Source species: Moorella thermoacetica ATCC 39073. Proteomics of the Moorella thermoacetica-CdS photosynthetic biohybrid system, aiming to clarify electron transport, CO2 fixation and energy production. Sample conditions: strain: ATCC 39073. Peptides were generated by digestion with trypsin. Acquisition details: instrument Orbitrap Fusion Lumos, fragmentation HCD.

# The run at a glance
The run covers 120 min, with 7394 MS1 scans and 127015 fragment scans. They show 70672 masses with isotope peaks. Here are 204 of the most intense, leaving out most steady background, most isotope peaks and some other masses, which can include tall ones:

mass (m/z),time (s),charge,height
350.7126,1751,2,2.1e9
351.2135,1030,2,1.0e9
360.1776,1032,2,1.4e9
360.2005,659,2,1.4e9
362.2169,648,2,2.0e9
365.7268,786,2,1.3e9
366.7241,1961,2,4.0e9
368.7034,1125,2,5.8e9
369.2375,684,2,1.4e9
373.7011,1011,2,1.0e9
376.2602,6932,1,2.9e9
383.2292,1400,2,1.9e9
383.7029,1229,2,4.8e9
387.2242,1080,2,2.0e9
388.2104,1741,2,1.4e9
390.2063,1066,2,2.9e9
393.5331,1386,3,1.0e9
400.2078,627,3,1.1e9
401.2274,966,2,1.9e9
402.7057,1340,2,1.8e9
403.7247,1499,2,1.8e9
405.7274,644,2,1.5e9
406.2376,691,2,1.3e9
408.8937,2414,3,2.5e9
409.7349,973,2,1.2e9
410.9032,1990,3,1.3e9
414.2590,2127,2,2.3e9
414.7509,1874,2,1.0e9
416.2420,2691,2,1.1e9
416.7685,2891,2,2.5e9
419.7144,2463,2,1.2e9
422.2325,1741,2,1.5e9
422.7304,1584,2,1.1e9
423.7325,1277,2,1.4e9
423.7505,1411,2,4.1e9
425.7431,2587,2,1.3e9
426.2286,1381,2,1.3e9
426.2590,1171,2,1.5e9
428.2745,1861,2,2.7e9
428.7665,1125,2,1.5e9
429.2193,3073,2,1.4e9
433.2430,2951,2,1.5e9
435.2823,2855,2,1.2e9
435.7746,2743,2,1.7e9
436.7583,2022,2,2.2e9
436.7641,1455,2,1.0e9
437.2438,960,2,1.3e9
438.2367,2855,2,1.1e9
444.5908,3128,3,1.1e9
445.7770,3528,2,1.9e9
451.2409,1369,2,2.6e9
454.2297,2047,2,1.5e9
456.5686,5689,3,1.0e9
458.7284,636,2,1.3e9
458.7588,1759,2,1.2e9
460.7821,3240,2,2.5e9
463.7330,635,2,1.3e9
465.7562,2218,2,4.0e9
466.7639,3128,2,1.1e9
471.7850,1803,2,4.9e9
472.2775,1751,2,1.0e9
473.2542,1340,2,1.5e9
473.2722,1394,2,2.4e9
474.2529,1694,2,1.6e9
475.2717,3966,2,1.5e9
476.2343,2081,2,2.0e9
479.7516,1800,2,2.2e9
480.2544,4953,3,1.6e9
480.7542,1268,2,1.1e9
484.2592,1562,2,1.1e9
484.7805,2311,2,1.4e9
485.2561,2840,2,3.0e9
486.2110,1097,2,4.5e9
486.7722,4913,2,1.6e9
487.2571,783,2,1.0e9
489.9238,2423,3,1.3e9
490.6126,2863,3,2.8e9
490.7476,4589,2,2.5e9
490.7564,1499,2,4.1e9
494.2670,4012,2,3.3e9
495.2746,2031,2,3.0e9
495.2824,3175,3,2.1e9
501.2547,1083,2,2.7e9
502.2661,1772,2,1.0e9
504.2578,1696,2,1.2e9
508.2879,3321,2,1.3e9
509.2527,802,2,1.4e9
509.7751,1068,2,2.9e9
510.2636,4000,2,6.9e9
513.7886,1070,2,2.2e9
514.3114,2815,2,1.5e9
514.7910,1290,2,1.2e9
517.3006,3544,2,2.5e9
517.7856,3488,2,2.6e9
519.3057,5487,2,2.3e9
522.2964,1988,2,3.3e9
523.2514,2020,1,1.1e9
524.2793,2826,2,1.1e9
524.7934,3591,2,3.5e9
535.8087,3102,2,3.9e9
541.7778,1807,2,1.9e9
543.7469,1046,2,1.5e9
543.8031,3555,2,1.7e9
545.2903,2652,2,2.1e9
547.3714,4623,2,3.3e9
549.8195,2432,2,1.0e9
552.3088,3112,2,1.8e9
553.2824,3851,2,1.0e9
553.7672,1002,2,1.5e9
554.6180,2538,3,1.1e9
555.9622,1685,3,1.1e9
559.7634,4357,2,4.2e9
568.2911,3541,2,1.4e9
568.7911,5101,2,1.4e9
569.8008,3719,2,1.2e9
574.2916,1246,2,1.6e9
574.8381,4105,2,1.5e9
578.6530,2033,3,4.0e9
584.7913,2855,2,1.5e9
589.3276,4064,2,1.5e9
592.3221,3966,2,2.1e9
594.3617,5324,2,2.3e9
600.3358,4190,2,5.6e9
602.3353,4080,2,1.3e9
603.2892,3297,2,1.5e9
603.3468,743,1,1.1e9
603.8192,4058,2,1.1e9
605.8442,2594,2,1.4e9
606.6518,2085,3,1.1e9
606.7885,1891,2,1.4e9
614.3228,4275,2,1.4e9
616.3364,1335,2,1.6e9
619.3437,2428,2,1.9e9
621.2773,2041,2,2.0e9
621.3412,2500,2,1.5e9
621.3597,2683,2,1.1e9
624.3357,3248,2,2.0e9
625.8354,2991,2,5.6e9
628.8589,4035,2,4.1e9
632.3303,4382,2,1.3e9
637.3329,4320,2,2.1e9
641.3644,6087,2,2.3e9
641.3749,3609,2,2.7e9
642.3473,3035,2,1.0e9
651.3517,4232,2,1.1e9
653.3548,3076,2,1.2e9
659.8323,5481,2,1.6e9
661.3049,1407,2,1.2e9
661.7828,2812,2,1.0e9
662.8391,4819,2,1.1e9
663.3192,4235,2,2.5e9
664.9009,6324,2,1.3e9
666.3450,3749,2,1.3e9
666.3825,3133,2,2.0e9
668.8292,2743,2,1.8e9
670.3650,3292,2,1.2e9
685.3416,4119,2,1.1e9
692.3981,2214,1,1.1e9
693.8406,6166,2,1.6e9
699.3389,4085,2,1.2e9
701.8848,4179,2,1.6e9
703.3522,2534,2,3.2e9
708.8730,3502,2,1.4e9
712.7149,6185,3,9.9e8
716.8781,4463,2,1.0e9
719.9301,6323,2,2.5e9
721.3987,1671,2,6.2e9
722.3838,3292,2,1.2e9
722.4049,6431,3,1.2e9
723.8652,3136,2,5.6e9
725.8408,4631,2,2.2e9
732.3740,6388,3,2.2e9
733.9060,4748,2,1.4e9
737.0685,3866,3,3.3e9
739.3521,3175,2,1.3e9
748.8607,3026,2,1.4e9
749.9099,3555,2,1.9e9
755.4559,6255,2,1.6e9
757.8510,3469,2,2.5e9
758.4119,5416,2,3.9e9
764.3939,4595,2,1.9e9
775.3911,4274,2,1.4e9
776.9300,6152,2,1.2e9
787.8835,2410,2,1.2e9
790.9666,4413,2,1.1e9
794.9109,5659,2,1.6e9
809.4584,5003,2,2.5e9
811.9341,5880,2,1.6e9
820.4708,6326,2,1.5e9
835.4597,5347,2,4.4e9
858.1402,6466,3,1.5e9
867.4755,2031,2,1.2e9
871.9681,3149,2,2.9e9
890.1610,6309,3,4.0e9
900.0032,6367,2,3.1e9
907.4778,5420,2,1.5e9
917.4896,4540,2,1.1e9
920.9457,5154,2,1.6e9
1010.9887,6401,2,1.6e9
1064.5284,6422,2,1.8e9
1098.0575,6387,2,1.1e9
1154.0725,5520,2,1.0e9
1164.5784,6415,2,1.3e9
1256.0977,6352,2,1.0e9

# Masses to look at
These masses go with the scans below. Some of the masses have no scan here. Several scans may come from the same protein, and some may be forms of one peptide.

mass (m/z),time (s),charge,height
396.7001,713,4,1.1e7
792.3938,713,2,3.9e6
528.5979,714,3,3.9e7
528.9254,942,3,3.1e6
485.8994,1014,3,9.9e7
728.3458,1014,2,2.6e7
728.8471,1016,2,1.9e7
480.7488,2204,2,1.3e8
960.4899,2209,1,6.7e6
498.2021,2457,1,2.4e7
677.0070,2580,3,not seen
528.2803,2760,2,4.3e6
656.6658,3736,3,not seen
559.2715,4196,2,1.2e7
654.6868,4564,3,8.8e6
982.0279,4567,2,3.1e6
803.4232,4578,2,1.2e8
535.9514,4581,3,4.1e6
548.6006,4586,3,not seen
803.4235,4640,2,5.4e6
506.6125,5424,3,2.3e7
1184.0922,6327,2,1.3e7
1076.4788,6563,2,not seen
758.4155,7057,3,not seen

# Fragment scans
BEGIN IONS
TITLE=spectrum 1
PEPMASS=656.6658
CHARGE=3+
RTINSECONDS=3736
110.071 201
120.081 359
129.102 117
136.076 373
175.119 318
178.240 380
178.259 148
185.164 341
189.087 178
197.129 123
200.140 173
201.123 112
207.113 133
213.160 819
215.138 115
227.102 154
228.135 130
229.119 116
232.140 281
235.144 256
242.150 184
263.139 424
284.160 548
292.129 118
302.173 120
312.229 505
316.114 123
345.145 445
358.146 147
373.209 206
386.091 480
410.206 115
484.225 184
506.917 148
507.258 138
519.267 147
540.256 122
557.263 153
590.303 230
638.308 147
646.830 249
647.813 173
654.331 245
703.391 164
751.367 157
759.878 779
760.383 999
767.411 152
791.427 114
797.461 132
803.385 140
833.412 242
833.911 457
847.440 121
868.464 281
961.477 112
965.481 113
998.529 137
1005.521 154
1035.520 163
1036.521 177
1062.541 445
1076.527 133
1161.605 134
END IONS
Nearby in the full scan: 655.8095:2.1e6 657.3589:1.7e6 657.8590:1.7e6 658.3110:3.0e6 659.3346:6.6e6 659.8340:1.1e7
Sequence: STIFPEMVGHTIAVHDGR at M+1, very high, 99%
From: Small ribosomal subunit protein uS19 (rpsS, Q2RFQ1)
Peak identities: H immonium = 110.071; F immonium = 120.081; y1 = 175.119; b2 = 189.087; y2 = 232.140; b3-H2O = 284.160; b3 = 302.173; int. PEM = 358.146; y4 = 484.225; y12²⁺ = 646.830; y6 = 654.331; y14-NH3²⁺ = 751.367; y14²⁺ = 759.878; y14²⁺+i = 760.383; y7 = 767.411; y15²⁺ = 833.412; y15²⁺+i = 833.911; y8 = 868.464; y9 = 1005.521; y10 = 1062.541; y11 = 1161.605

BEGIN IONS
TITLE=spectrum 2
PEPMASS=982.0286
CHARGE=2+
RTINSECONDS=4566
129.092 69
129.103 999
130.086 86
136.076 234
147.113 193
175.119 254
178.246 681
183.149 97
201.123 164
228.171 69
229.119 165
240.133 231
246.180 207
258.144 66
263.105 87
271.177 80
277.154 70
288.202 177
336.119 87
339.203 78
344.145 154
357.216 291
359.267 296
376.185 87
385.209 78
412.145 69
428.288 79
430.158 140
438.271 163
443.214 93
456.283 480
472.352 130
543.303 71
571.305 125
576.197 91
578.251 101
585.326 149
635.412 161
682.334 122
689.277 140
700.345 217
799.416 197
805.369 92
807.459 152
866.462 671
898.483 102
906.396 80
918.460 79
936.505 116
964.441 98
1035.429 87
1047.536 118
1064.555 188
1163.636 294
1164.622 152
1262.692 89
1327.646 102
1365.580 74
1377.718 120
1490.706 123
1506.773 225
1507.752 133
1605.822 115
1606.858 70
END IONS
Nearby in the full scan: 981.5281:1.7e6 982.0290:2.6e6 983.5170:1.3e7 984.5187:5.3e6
Sequence: VEKVEDVVQEGDYILVK at M+1, very high, 99%
From: Polyribonucleotide nucleotidyltransferase (pnp, Q2RJL9)
Peak identities: y1-H2O = 129.103; y1-NH3 = 130.086; Y immonium = 136.076; y1 = 147.113; a2 = 201.123; y2-H2O = 228.171; b2 = 229.119; int. EK-H2O = 240.133; y2 = 246.180; int. EK = 258.144; int. YI = 277.154; int. GDY = 336.119; b3-H2O = 339.203; int. VED = 344.145; b3 = 357.216; y3 = 359.267; a4 = 428.288; int. QEGD = 430.158; b4-H2O = 438.271; int. VEDV = 443.214; b4 = 456.283; y4 = 472.352; b5 = 585.326; y5 = 635.412; b6-H2O = 682.334; b6 = 700.345; b7 = 799.416; y7 = 807.459; b8 = 898.483; y8 = 936.505; y9-NH3 = 1047.536; y9 = 1064.555; y10 = 1163.636; y11 = 1262.692; b12 = 1327.646; y12 = 1377.718; b13 = 1490.706; y13 = 1506.773; y14 = 1605.822

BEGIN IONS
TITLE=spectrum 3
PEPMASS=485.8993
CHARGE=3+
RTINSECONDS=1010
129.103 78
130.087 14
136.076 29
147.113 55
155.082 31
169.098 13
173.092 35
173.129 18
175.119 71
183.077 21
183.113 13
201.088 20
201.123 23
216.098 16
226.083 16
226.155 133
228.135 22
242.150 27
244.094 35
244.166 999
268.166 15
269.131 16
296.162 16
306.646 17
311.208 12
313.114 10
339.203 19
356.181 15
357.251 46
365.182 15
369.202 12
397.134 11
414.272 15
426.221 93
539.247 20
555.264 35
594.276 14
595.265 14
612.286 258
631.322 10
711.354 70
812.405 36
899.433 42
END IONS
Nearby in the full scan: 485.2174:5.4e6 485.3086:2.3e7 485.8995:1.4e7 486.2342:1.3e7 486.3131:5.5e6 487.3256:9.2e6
Sequence: EALNESTVGEGGHR, very high, 99%
From: Polyribonucleotide nucleotidyltransferase (pnp, Q2RJL9)
Peak identities: a2 = 173.092; y1 = 175.119; b2-H2O = 183.077; b2 = 201.088; int. GEG-H2O = 226.083; int. GEG = 244.094; y5-H2O²⁺ = 269.131; b3-H2O = 296.162; y6²⁺ = 306.646; y7²⁺ = 356.181; y3 = 369.202; y4 = 426.221; b5-H2O = 539.247; y5 = 555.264; y6-H2O = 594.276; y6-NH3 = 595.265; y6 = 612.286; y7 = 711.354; y8 = 812.405; y9 = 899.433

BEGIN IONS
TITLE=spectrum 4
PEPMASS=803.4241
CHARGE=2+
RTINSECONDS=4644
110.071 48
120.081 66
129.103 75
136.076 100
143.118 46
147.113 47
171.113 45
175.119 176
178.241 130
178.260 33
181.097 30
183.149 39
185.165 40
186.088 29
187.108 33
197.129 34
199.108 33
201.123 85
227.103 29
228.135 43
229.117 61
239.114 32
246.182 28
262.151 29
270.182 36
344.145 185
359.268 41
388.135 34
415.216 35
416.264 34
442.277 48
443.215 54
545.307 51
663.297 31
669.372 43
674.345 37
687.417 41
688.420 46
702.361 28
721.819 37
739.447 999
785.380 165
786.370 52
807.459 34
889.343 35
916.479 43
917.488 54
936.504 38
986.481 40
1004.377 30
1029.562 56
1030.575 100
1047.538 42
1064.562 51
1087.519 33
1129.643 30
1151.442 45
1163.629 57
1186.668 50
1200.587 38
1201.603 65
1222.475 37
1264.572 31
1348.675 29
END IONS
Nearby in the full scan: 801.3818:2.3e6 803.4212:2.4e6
Sequence: VEDVVQEGDYILVK, very high, 99%
From: Polyribonucleotide nucleotidyltransferase (pnp, Q2RJL9)
Peak identities: y1-H2O = 129.103; Y immonium = 136.076; y1 = 147.113; a2 = 201.123; b2 = 229.117; y2 = 246.182; b3 = 344.145; y3 = 359.268; a4 = 415.216; b4 = 443.215; y7 = 807.459; y8 = 936.504; y9-NH3 = 1047.538; y9 = 1064.562; y10 = 1163.629

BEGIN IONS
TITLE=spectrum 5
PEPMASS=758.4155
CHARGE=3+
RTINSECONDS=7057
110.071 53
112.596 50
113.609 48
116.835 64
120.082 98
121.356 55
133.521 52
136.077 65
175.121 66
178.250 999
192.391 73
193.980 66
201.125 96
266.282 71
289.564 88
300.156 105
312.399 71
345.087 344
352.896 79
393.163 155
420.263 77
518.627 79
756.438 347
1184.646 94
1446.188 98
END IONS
Sequence: not identified

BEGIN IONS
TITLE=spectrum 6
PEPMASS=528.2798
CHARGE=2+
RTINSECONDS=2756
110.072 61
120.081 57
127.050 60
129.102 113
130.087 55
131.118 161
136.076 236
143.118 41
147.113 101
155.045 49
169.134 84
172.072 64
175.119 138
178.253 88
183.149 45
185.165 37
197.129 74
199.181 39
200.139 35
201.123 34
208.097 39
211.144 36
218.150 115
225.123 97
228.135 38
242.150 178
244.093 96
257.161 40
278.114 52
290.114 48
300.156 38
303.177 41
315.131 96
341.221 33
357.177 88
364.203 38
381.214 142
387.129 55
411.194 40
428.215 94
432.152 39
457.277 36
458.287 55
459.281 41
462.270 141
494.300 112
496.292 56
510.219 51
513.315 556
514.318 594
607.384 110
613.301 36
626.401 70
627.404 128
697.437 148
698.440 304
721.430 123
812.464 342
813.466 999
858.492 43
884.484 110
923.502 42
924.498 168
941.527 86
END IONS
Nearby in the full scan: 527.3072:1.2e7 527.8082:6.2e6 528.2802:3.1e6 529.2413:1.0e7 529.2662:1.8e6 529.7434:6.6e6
Sequence: GNYNILYAK, very high, 99%
From: Membrane protein YdfK (Moth_2513, Q2RFJ4)
Peak identities: y1-H2O = 129.102; y1-NH3 = 130.087; Y immonium = 136.076; y1 = 147.113; b2-NH3 = 155.045; b2 = 172.072; y2-H2O = 200.139; y2-NH3 = 201.123; y2 = 218.150; y3 = 381.214; b4-NH3 = 432.152; y4 = 494.300; y5 = 607.384; y6 = 721.430; y7 = 884.484
Looks chimeric with: IQDALPLAGR, charge 2, m/z 527.31; its peaks: y1 = 175.119; b2 = 242.150; y3 = 303.177; b3 = 357.177; b4 = 428.215; y5 = 513.315; y6 = 626.401; y7 = 697.437; y8 = 812.464

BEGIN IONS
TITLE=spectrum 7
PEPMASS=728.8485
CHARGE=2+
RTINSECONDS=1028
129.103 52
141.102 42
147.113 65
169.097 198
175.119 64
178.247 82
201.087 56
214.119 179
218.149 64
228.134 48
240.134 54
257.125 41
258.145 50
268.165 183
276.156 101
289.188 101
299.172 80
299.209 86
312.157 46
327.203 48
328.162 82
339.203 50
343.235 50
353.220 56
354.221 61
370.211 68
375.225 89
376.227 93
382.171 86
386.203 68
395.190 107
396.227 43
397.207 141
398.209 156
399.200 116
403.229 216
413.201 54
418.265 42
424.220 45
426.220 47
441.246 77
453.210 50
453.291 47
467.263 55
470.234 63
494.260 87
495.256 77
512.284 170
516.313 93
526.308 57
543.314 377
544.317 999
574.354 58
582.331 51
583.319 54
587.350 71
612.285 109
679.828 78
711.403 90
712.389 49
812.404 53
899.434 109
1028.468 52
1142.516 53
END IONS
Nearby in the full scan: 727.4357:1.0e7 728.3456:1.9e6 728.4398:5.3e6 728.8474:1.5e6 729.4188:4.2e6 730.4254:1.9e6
Sequence: EALNESTVGEGGHR at M+1, high, 90%
From: Polyribonucleotide nucleotidyltransferase (pnp, Q2RJL9)
Peak identities: y1 = 175.119; b2 = 201.087; y4 = 426.220; y6 = 612.285; y8 = 812.404; y9 = 899.434; y10 = 1028.468; y11 = 1142.516

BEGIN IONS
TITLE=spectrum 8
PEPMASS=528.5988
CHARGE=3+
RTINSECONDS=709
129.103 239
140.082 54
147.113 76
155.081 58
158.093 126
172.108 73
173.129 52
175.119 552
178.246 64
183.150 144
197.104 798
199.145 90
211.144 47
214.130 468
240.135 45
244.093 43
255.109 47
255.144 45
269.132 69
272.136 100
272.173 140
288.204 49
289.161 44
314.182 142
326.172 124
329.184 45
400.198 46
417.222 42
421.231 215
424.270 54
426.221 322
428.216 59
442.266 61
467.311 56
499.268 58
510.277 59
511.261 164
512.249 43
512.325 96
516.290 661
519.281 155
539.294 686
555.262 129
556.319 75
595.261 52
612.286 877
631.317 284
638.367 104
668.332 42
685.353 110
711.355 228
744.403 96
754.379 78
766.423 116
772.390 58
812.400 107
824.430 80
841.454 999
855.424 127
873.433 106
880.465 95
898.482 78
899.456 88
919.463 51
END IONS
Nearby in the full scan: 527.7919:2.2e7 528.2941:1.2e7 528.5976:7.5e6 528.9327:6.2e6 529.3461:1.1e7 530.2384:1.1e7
Compared with scan 3, the neutral mass is about 128.10 Da heavier. Shared peaks include that scan's y1, y4, y5, y6, y7 and y8. Shifted by that mass: scan 3's b2 to 329.184 (b3 here).
Sequence: KEALNESTVGEGGHR, very high, 99%
From: Polyribonucleotide nucleotidyltransferase (pnp, Q2RJL9)
Peak identities: y1-NH3 = 158.093; y1 = 175.119; b2-H2O = 240.135; int. GEG = 244.093; y5-H2O²⁺ = 269.132; b3 = 329.184; y4 = 426.221; b8-H2O²⁺ = 428.216; b4 = 442.266; y5 = 555.262; y6-NH3 = 595.261; y6 = 612.286; b6-NH3 = 668.332; b6 = 685.353; y7 = 711.355; b7-H2O = 754.379; b7 = 772.390; y8 = 812.400; b8-H2O = 855.424; b8 = 873.433
Looks chimeric with: GRPIDVQNR, charge 2, m/z 527.79; its peaks: b2 = 214.130; y2 = 289.161; y3 = 417.222; b4 = 424.270; y4 = 516.290; b5 = 539.294; y5 = 631.317; b6 = 638.367; y6 = 744.403; b7 = 766.423; y7 = 841.454; b8 = 880.465

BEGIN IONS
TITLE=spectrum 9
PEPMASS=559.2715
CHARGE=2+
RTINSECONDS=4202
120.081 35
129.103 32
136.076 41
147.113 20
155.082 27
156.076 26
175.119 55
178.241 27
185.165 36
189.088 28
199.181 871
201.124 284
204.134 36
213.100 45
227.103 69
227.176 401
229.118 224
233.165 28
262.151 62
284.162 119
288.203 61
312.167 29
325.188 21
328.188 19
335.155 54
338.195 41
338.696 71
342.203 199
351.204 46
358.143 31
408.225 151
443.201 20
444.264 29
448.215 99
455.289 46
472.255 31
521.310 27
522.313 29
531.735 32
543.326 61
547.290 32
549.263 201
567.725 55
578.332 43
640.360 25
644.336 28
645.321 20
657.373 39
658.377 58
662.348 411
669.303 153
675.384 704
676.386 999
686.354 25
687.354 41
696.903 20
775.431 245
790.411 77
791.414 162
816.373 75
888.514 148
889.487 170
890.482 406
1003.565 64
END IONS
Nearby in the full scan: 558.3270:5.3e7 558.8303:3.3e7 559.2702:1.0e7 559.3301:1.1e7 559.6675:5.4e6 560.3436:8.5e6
Sequence: STIFPEMVGH, high, 85%; alternatively anything else, very low, 15%
From: Small ribosomal subunit protein uS19 (rpsS, Q2RFQ1)
Peak identities: F immonium = 120.081; y1 = 156.076; b2 = 189.088; y2 = 213.100; b3-H2O = 284.162; y3 = 312.167; y6²⁺ = 335.155; y6 = 669.303; y7 = 816.373

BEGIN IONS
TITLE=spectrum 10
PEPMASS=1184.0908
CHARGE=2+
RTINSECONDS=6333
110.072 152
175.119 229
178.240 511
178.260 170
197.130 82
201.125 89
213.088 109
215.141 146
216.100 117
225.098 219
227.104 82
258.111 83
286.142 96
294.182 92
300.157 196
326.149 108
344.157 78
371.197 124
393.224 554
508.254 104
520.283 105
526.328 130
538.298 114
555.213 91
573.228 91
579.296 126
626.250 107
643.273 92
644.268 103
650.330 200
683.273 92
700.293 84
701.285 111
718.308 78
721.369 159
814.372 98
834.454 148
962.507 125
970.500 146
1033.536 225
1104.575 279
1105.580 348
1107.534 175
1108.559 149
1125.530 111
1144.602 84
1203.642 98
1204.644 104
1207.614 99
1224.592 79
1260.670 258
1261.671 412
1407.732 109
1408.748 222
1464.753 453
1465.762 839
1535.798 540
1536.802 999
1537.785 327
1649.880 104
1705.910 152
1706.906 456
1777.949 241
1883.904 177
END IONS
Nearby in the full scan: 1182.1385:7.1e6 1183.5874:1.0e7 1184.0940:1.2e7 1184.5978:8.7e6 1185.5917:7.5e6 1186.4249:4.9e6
Sequence: no peptide assigned
Several fragments fit a peptide of similar m/z: SGTENTAGIAGFGVAAQLAAADFAR, charge 2, m/z 1183.59; its peaks: y1 = 175.119; y3 = 393.224; y4 = 508.254; y6 = 650.330; y9 = 962.507; y10 = 1033.536; y11 = 1104.575; y12 = 1203.642; y13 = 1260.670; y14 = 1407.732; y15 = 1464.753; y16 = 1535.798; y18 = 1705.910

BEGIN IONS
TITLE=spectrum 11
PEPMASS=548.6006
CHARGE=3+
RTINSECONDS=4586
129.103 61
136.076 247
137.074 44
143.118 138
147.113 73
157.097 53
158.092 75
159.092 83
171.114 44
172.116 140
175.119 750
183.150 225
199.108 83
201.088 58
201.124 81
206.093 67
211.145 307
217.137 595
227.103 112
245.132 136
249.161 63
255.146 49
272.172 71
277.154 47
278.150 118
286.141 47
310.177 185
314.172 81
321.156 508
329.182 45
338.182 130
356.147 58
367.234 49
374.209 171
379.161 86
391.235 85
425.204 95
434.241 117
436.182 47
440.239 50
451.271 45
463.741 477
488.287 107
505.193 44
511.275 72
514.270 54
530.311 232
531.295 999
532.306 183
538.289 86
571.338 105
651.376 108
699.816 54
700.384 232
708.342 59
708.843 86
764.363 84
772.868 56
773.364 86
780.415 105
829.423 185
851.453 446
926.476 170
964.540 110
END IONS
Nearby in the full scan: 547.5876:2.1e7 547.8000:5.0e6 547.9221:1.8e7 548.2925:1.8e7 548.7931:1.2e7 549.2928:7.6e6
Sequence: VEDVVQEGDYILVK, carrying a calcium ion in place of two protons (+37.947 Da) at an undetermined site, very low, 30%; alternatively anything else, moderate, 70%
From: Polyribonucleotide nucleotidyltransferase (pnp, Q2RJL9), if the peptide is right
Peak identities: y1-H2O = 129.103; Y immonium = 136.076; y1 = 147.113; a2 = 201.124; b4-H2O = 425.204; y12-NH3²⁺ = 699.816; y12²⁺ = 708.342; y12²⁺+i = 708.843; y13-NH3²⁺ = 764.363; y13²⁺ = 772.868; y13²⁺+i = 773.364

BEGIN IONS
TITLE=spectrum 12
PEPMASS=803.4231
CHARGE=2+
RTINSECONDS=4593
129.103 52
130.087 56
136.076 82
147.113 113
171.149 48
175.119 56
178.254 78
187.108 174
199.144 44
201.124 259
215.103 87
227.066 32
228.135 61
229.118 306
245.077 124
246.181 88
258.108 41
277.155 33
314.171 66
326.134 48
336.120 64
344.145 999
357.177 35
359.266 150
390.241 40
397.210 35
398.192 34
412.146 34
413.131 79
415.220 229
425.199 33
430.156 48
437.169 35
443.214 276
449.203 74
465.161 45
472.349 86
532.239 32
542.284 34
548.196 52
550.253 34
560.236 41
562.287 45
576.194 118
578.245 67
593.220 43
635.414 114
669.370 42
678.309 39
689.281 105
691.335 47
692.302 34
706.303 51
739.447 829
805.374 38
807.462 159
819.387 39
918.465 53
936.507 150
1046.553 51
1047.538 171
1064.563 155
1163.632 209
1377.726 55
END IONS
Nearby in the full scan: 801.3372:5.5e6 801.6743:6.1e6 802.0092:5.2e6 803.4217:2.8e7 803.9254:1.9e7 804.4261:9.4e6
The same precursor as scan 4. Recurring here: scan 4's b4, y1, y2, y3, y7, y8, y9 and y10.
Sequence: VEDVVQEGDYILVK, very high, 99%
From: Polyribonucleotide nucleotidyltransferase (pnp, Q2RJL9)
Peak identities: y1-H2O = 129.103; y1-NH3 = 130.087; Y immonium = 136.076; y1 = 147.113; int. VV-CO = 171.149; int. DV-CO = 187.108; int. VV = 199.144; a2 = 201.124; int. DV = 215.103; int. ED-H2O = 227.066; int. VQ = 228.135; b2 = 229.118; int. ED = 245.077; y2 = 246.181; int. QE = 258.108; int. YI = 277.155; int. DVV = 314.171; b3-H2O = 326.134; int. GDY = 336.120; b3 = 344.145; int. VQE = 357.177; y3 = 359.266; int. YIL = 390.241; a4 = 415.220; b4-H2O = 425.199; int. QEGD = 430.156; b4 = 443.214; int. GDYI = 449.203; int. EGDY = 465.161; y4 = 472.349; b5 = 542.284; y5 = 635.414; y7 = 807.462; y8 = 936.507; y9-H2O = 1046.553; y9-NH3 = 1047.538; y9 = 1064.563; y10 = 1163.632; y12 = 1377.726

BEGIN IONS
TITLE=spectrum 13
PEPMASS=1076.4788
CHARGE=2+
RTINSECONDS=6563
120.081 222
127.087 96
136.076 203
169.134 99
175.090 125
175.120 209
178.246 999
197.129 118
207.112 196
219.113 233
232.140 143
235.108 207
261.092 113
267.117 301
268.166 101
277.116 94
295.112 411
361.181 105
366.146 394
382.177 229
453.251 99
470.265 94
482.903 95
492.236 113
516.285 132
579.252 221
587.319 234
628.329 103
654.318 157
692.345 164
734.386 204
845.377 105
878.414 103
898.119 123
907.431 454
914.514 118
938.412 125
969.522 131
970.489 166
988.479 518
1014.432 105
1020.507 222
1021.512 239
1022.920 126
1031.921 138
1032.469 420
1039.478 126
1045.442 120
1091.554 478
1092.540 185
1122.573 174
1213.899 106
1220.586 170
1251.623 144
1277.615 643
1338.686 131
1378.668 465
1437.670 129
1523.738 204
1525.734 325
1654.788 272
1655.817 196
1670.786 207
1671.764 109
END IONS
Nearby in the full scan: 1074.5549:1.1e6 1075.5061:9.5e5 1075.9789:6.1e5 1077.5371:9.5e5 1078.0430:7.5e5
Sequence: YMAMEFTGEAITNLSMEGR at M+1, high, 90%
From: 3-isopropylmalate dehydratase large subunit (leuC, Q2RG98)
Peak identities: F immonium = 120.081; Y immonium = 136.076; y1 = 175.120; y2 = 232.140; int. ME = 261.092; a2 = 267.117; int. EF = 277.116; b2 = 295.112; y3 = 361.181; b3 = 366.146; y5 = 579.252; y6 = 692.345; y8 = 907.431; y9 = 1020.507; y9+i = 1021.512; y10 = 1091.554; y11 = 1220.586; y12 = 1277.615; y13 = 1378.668; y14 = 1525.734; y15 = 1654.788

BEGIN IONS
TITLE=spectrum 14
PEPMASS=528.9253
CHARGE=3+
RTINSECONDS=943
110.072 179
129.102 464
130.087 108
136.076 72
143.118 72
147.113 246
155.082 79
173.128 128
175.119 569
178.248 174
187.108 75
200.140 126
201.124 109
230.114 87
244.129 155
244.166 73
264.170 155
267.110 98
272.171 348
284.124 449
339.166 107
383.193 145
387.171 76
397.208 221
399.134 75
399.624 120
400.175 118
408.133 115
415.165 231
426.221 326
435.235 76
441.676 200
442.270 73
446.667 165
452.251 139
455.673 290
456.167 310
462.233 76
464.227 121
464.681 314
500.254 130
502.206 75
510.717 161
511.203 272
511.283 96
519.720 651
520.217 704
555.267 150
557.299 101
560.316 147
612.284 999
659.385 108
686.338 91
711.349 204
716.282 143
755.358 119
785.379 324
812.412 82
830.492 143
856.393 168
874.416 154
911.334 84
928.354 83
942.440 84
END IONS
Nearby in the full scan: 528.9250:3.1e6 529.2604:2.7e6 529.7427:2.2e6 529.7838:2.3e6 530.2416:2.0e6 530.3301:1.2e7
Relative to scan 8, the neutral mass is about 0.98 Da heavier. Recurring here: scan 8's b4, y1, y4, y5, y6, y7 and y8. Moved by the same mass: scan 8's b6 to 686.338, b8 to 874.416.
Sequence: KEALN[+0.9840]ESTVGEGGHR, very high, 98%
From: Polyribonucleotide nucleotidyltransferase (pnp, Q2RJL9)
Peak identities: H immonium = 110.072; y1 = 175.119; y4 = 426.221; b4 = 442.270; y5 = 555.267; b5 = 557.299; y6 = 612.284; b6 = 686.338; y7 = 711.349; b7-H2O = 755.358; y8 = 812.412; b8-H2O = 856.393; b8 = 874.416

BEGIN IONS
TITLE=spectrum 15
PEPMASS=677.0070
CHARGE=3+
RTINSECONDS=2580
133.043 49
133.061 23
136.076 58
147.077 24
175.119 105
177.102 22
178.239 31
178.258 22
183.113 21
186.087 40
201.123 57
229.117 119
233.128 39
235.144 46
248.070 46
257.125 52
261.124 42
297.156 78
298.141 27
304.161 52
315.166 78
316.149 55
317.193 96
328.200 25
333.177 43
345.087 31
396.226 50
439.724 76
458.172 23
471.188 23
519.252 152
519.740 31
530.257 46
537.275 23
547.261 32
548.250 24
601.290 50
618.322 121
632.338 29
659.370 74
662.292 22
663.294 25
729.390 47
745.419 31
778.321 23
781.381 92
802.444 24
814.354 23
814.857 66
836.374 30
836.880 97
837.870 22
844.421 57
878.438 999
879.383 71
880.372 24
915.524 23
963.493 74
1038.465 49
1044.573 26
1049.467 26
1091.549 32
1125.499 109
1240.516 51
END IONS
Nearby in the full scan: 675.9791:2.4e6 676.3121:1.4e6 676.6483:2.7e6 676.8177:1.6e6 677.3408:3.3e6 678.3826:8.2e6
Sequence: unidentified

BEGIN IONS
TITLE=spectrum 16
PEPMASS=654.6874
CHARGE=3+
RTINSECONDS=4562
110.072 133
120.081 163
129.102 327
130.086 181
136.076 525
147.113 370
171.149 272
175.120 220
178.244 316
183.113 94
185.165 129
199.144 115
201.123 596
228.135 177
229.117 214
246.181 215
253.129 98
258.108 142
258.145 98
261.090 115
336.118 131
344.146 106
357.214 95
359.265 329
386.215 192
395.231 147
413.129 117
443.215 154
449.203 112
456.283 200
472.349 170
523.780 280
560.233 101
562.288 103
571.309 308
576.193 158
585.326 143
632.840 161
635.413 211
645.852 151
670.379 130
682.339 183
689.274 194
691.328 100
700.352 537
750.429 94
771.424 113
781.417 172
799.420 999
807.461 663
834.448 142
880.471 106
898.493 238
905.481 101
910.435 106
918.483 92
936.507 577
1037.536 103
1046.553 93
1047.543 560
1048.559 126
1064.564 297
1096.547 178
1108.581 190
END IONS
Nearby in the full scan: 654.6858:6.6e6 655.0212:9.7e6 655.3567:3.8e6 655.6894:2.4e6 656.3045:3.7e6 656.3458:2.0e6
Compared with scan 4, this peptide measures about 356.21 Da heavier. The peaks in common include scan 4's b2, y1, y2, y3, y7, y8 and y9. Moved by the same mass: scan 4's b3 to 700.352 (b6 here), b4 to 799.420 (b7 here).
Sequence: VEKVEDVVQEGDYILVK, very high, 99%
From: Polyribonucleotide nucleotidyltransferase (pnp, Q2RJL9)
Peak identities: y1-H2O = 129.102; y1-NH3 = 130.086; Y immonium = 136.076; y1 = 147.113; int. VV-CO = 171.149; int. VV = 199.144; a2 = 201.123; int. VQ = 228.135; b2 = 229.117; y2 = 246.181; int. QE = 258.108; int. EK = 258.145; int. GDY = 336.118; int. VED = 344.146; b3 = 357.214; y3 = 359.265; y7-H2O²⁺ = 395.231; int. VEDV = 443.215; int. GDYI = 449.203; b4 = 456.283; y4 = 472.349; y9-H2O²⁺ = 523.780; b5 = 585.326; y5 = 635.413; b6-H2O = 682.339; b6 = 700.352; a7 = 771.424; b7-H2O = 781.417; b7 = 799.420; y7 = 807.461; b8-H2O = 880.471; b8 = 898.493; y8 = 936.507; y9-H2O = 1046.553; y9-NH3 = 1047.543; y9 = 1064.564

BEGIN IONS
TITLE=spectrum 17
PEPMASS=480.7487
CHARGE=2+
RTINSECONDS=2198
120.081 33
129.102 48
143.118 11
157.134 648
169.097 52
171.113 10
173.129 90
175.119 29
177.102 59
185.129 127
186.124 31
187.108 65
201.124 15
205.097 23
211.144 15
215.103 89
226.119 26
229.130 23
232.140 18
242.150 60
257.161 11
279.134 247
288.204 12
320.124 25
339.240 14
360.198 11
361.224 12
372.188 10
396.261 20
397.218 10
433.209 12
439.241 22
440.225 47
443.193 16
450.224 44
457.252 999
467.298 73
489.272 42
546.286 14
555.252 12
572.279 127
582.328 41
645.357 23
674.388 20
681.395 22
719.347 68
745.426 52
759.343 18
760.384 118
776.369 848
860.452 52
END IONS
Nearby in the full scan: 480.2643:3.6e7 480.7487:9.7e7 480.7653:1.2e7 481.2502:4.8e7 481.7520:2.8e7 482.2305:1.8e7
Sequence: AIGFDPQGR, very high, 99%
From: Polyribonucleotide nucleotidyltransferase (pnp, Q2RJL9)
Peak identities: F immonium = 120.081; int. IG-CO = 143.118; a2 = 157.134; int. IG = 171.113; y1 = 175.119; int. GF-CO = 177.102; b2 = 185.129; int. GF = 205.097; int. PQ = 226.119; y4²⁺ = 229.130; y2 = 232.140; b3 = 242.150; int. GFD = 320.124; y3 = 360.198; int. IGFD = 433.209; y4-H2O = 439.241; y4-NH3 = 440.225; y4 = 457.252; y5-NH3 = 555.252; y5 = 572.279; y6 = 719.347; y7-NH3 = 759.343; y7 = 776.369

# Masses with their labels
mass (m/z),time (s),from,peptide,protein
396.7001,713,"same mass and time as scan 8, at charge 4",KEALNESTVGEGGHR,pnp
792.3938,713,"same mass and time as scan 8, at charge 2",KEALNESTVGEGGHR,pnp
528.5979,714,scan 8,KEALNESTVGEGGHR,pnp
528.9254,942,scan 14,KEALN[+0.9840]ESTVGEGGHR,pnp
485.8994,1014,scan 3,EALNESTVGEGGHR,pnp
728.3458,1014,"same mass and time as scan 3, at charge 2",EALNESTVGEGGHR,pnp
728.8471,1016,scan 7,EALNESTVGEGGHR at M+1,pnp
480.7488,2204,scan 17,AIGFDPQGR,pnp
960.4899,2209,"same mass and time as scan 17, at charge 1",AIGFDPQGR,pnp
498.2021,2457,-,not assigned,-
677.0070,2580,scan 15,not assigned,-
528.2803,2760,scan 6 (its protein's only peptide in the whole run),GNYNILYAK,Membrane protein YdfK (Q2RFJ4) (rests on one peptide)
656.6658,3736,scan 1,STIFPEMVGHTIAVHDGR at M+1,rpsS
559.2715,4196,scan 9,STIFPEMVGH,rpsS
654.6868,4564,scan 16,VEKVEDVVQEGDYILVK,pnp
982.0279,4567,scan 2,VEKVEDVVQEGDYILVK at M+1,pnp
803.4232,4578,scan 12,VEDVVQEGDYILVK,pnp
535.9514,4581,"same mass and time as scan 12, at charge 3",VEDVVQEGDYILVK,pnp
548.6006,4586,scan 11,"VEDVVQEGDYILVK, carrying a calcium ion in place of two protons (+37.947 Da) at an undetermined site (only a guess)","pnp, if the peptide is right"
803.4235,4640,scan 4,VEDVVQEGDYILVK,pnp
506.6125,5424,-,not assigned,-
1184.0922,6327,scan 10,not assigned,-
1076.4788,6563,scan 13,YMAMEFTGEAITNLSMEGR at M+1,leuC
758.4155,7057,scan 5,not assigned,-

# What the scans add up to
- Scans 1 and 9: 2 peptides of Small ribosomal subunit protein uS19 (rpsS, Q2RFQ1). These scans cover residues 38-55 of its 94 residues.
- Scans 2, 3, 4, 7, 8, 12, 14, 16 and 17: 5 peptides of Polyribonucleotide nucleotidyltransferase (pnp, Q2RJL9). These scans cover residues 681-706 and 712-726 of its 747 residues. Scan 11 may belong here too.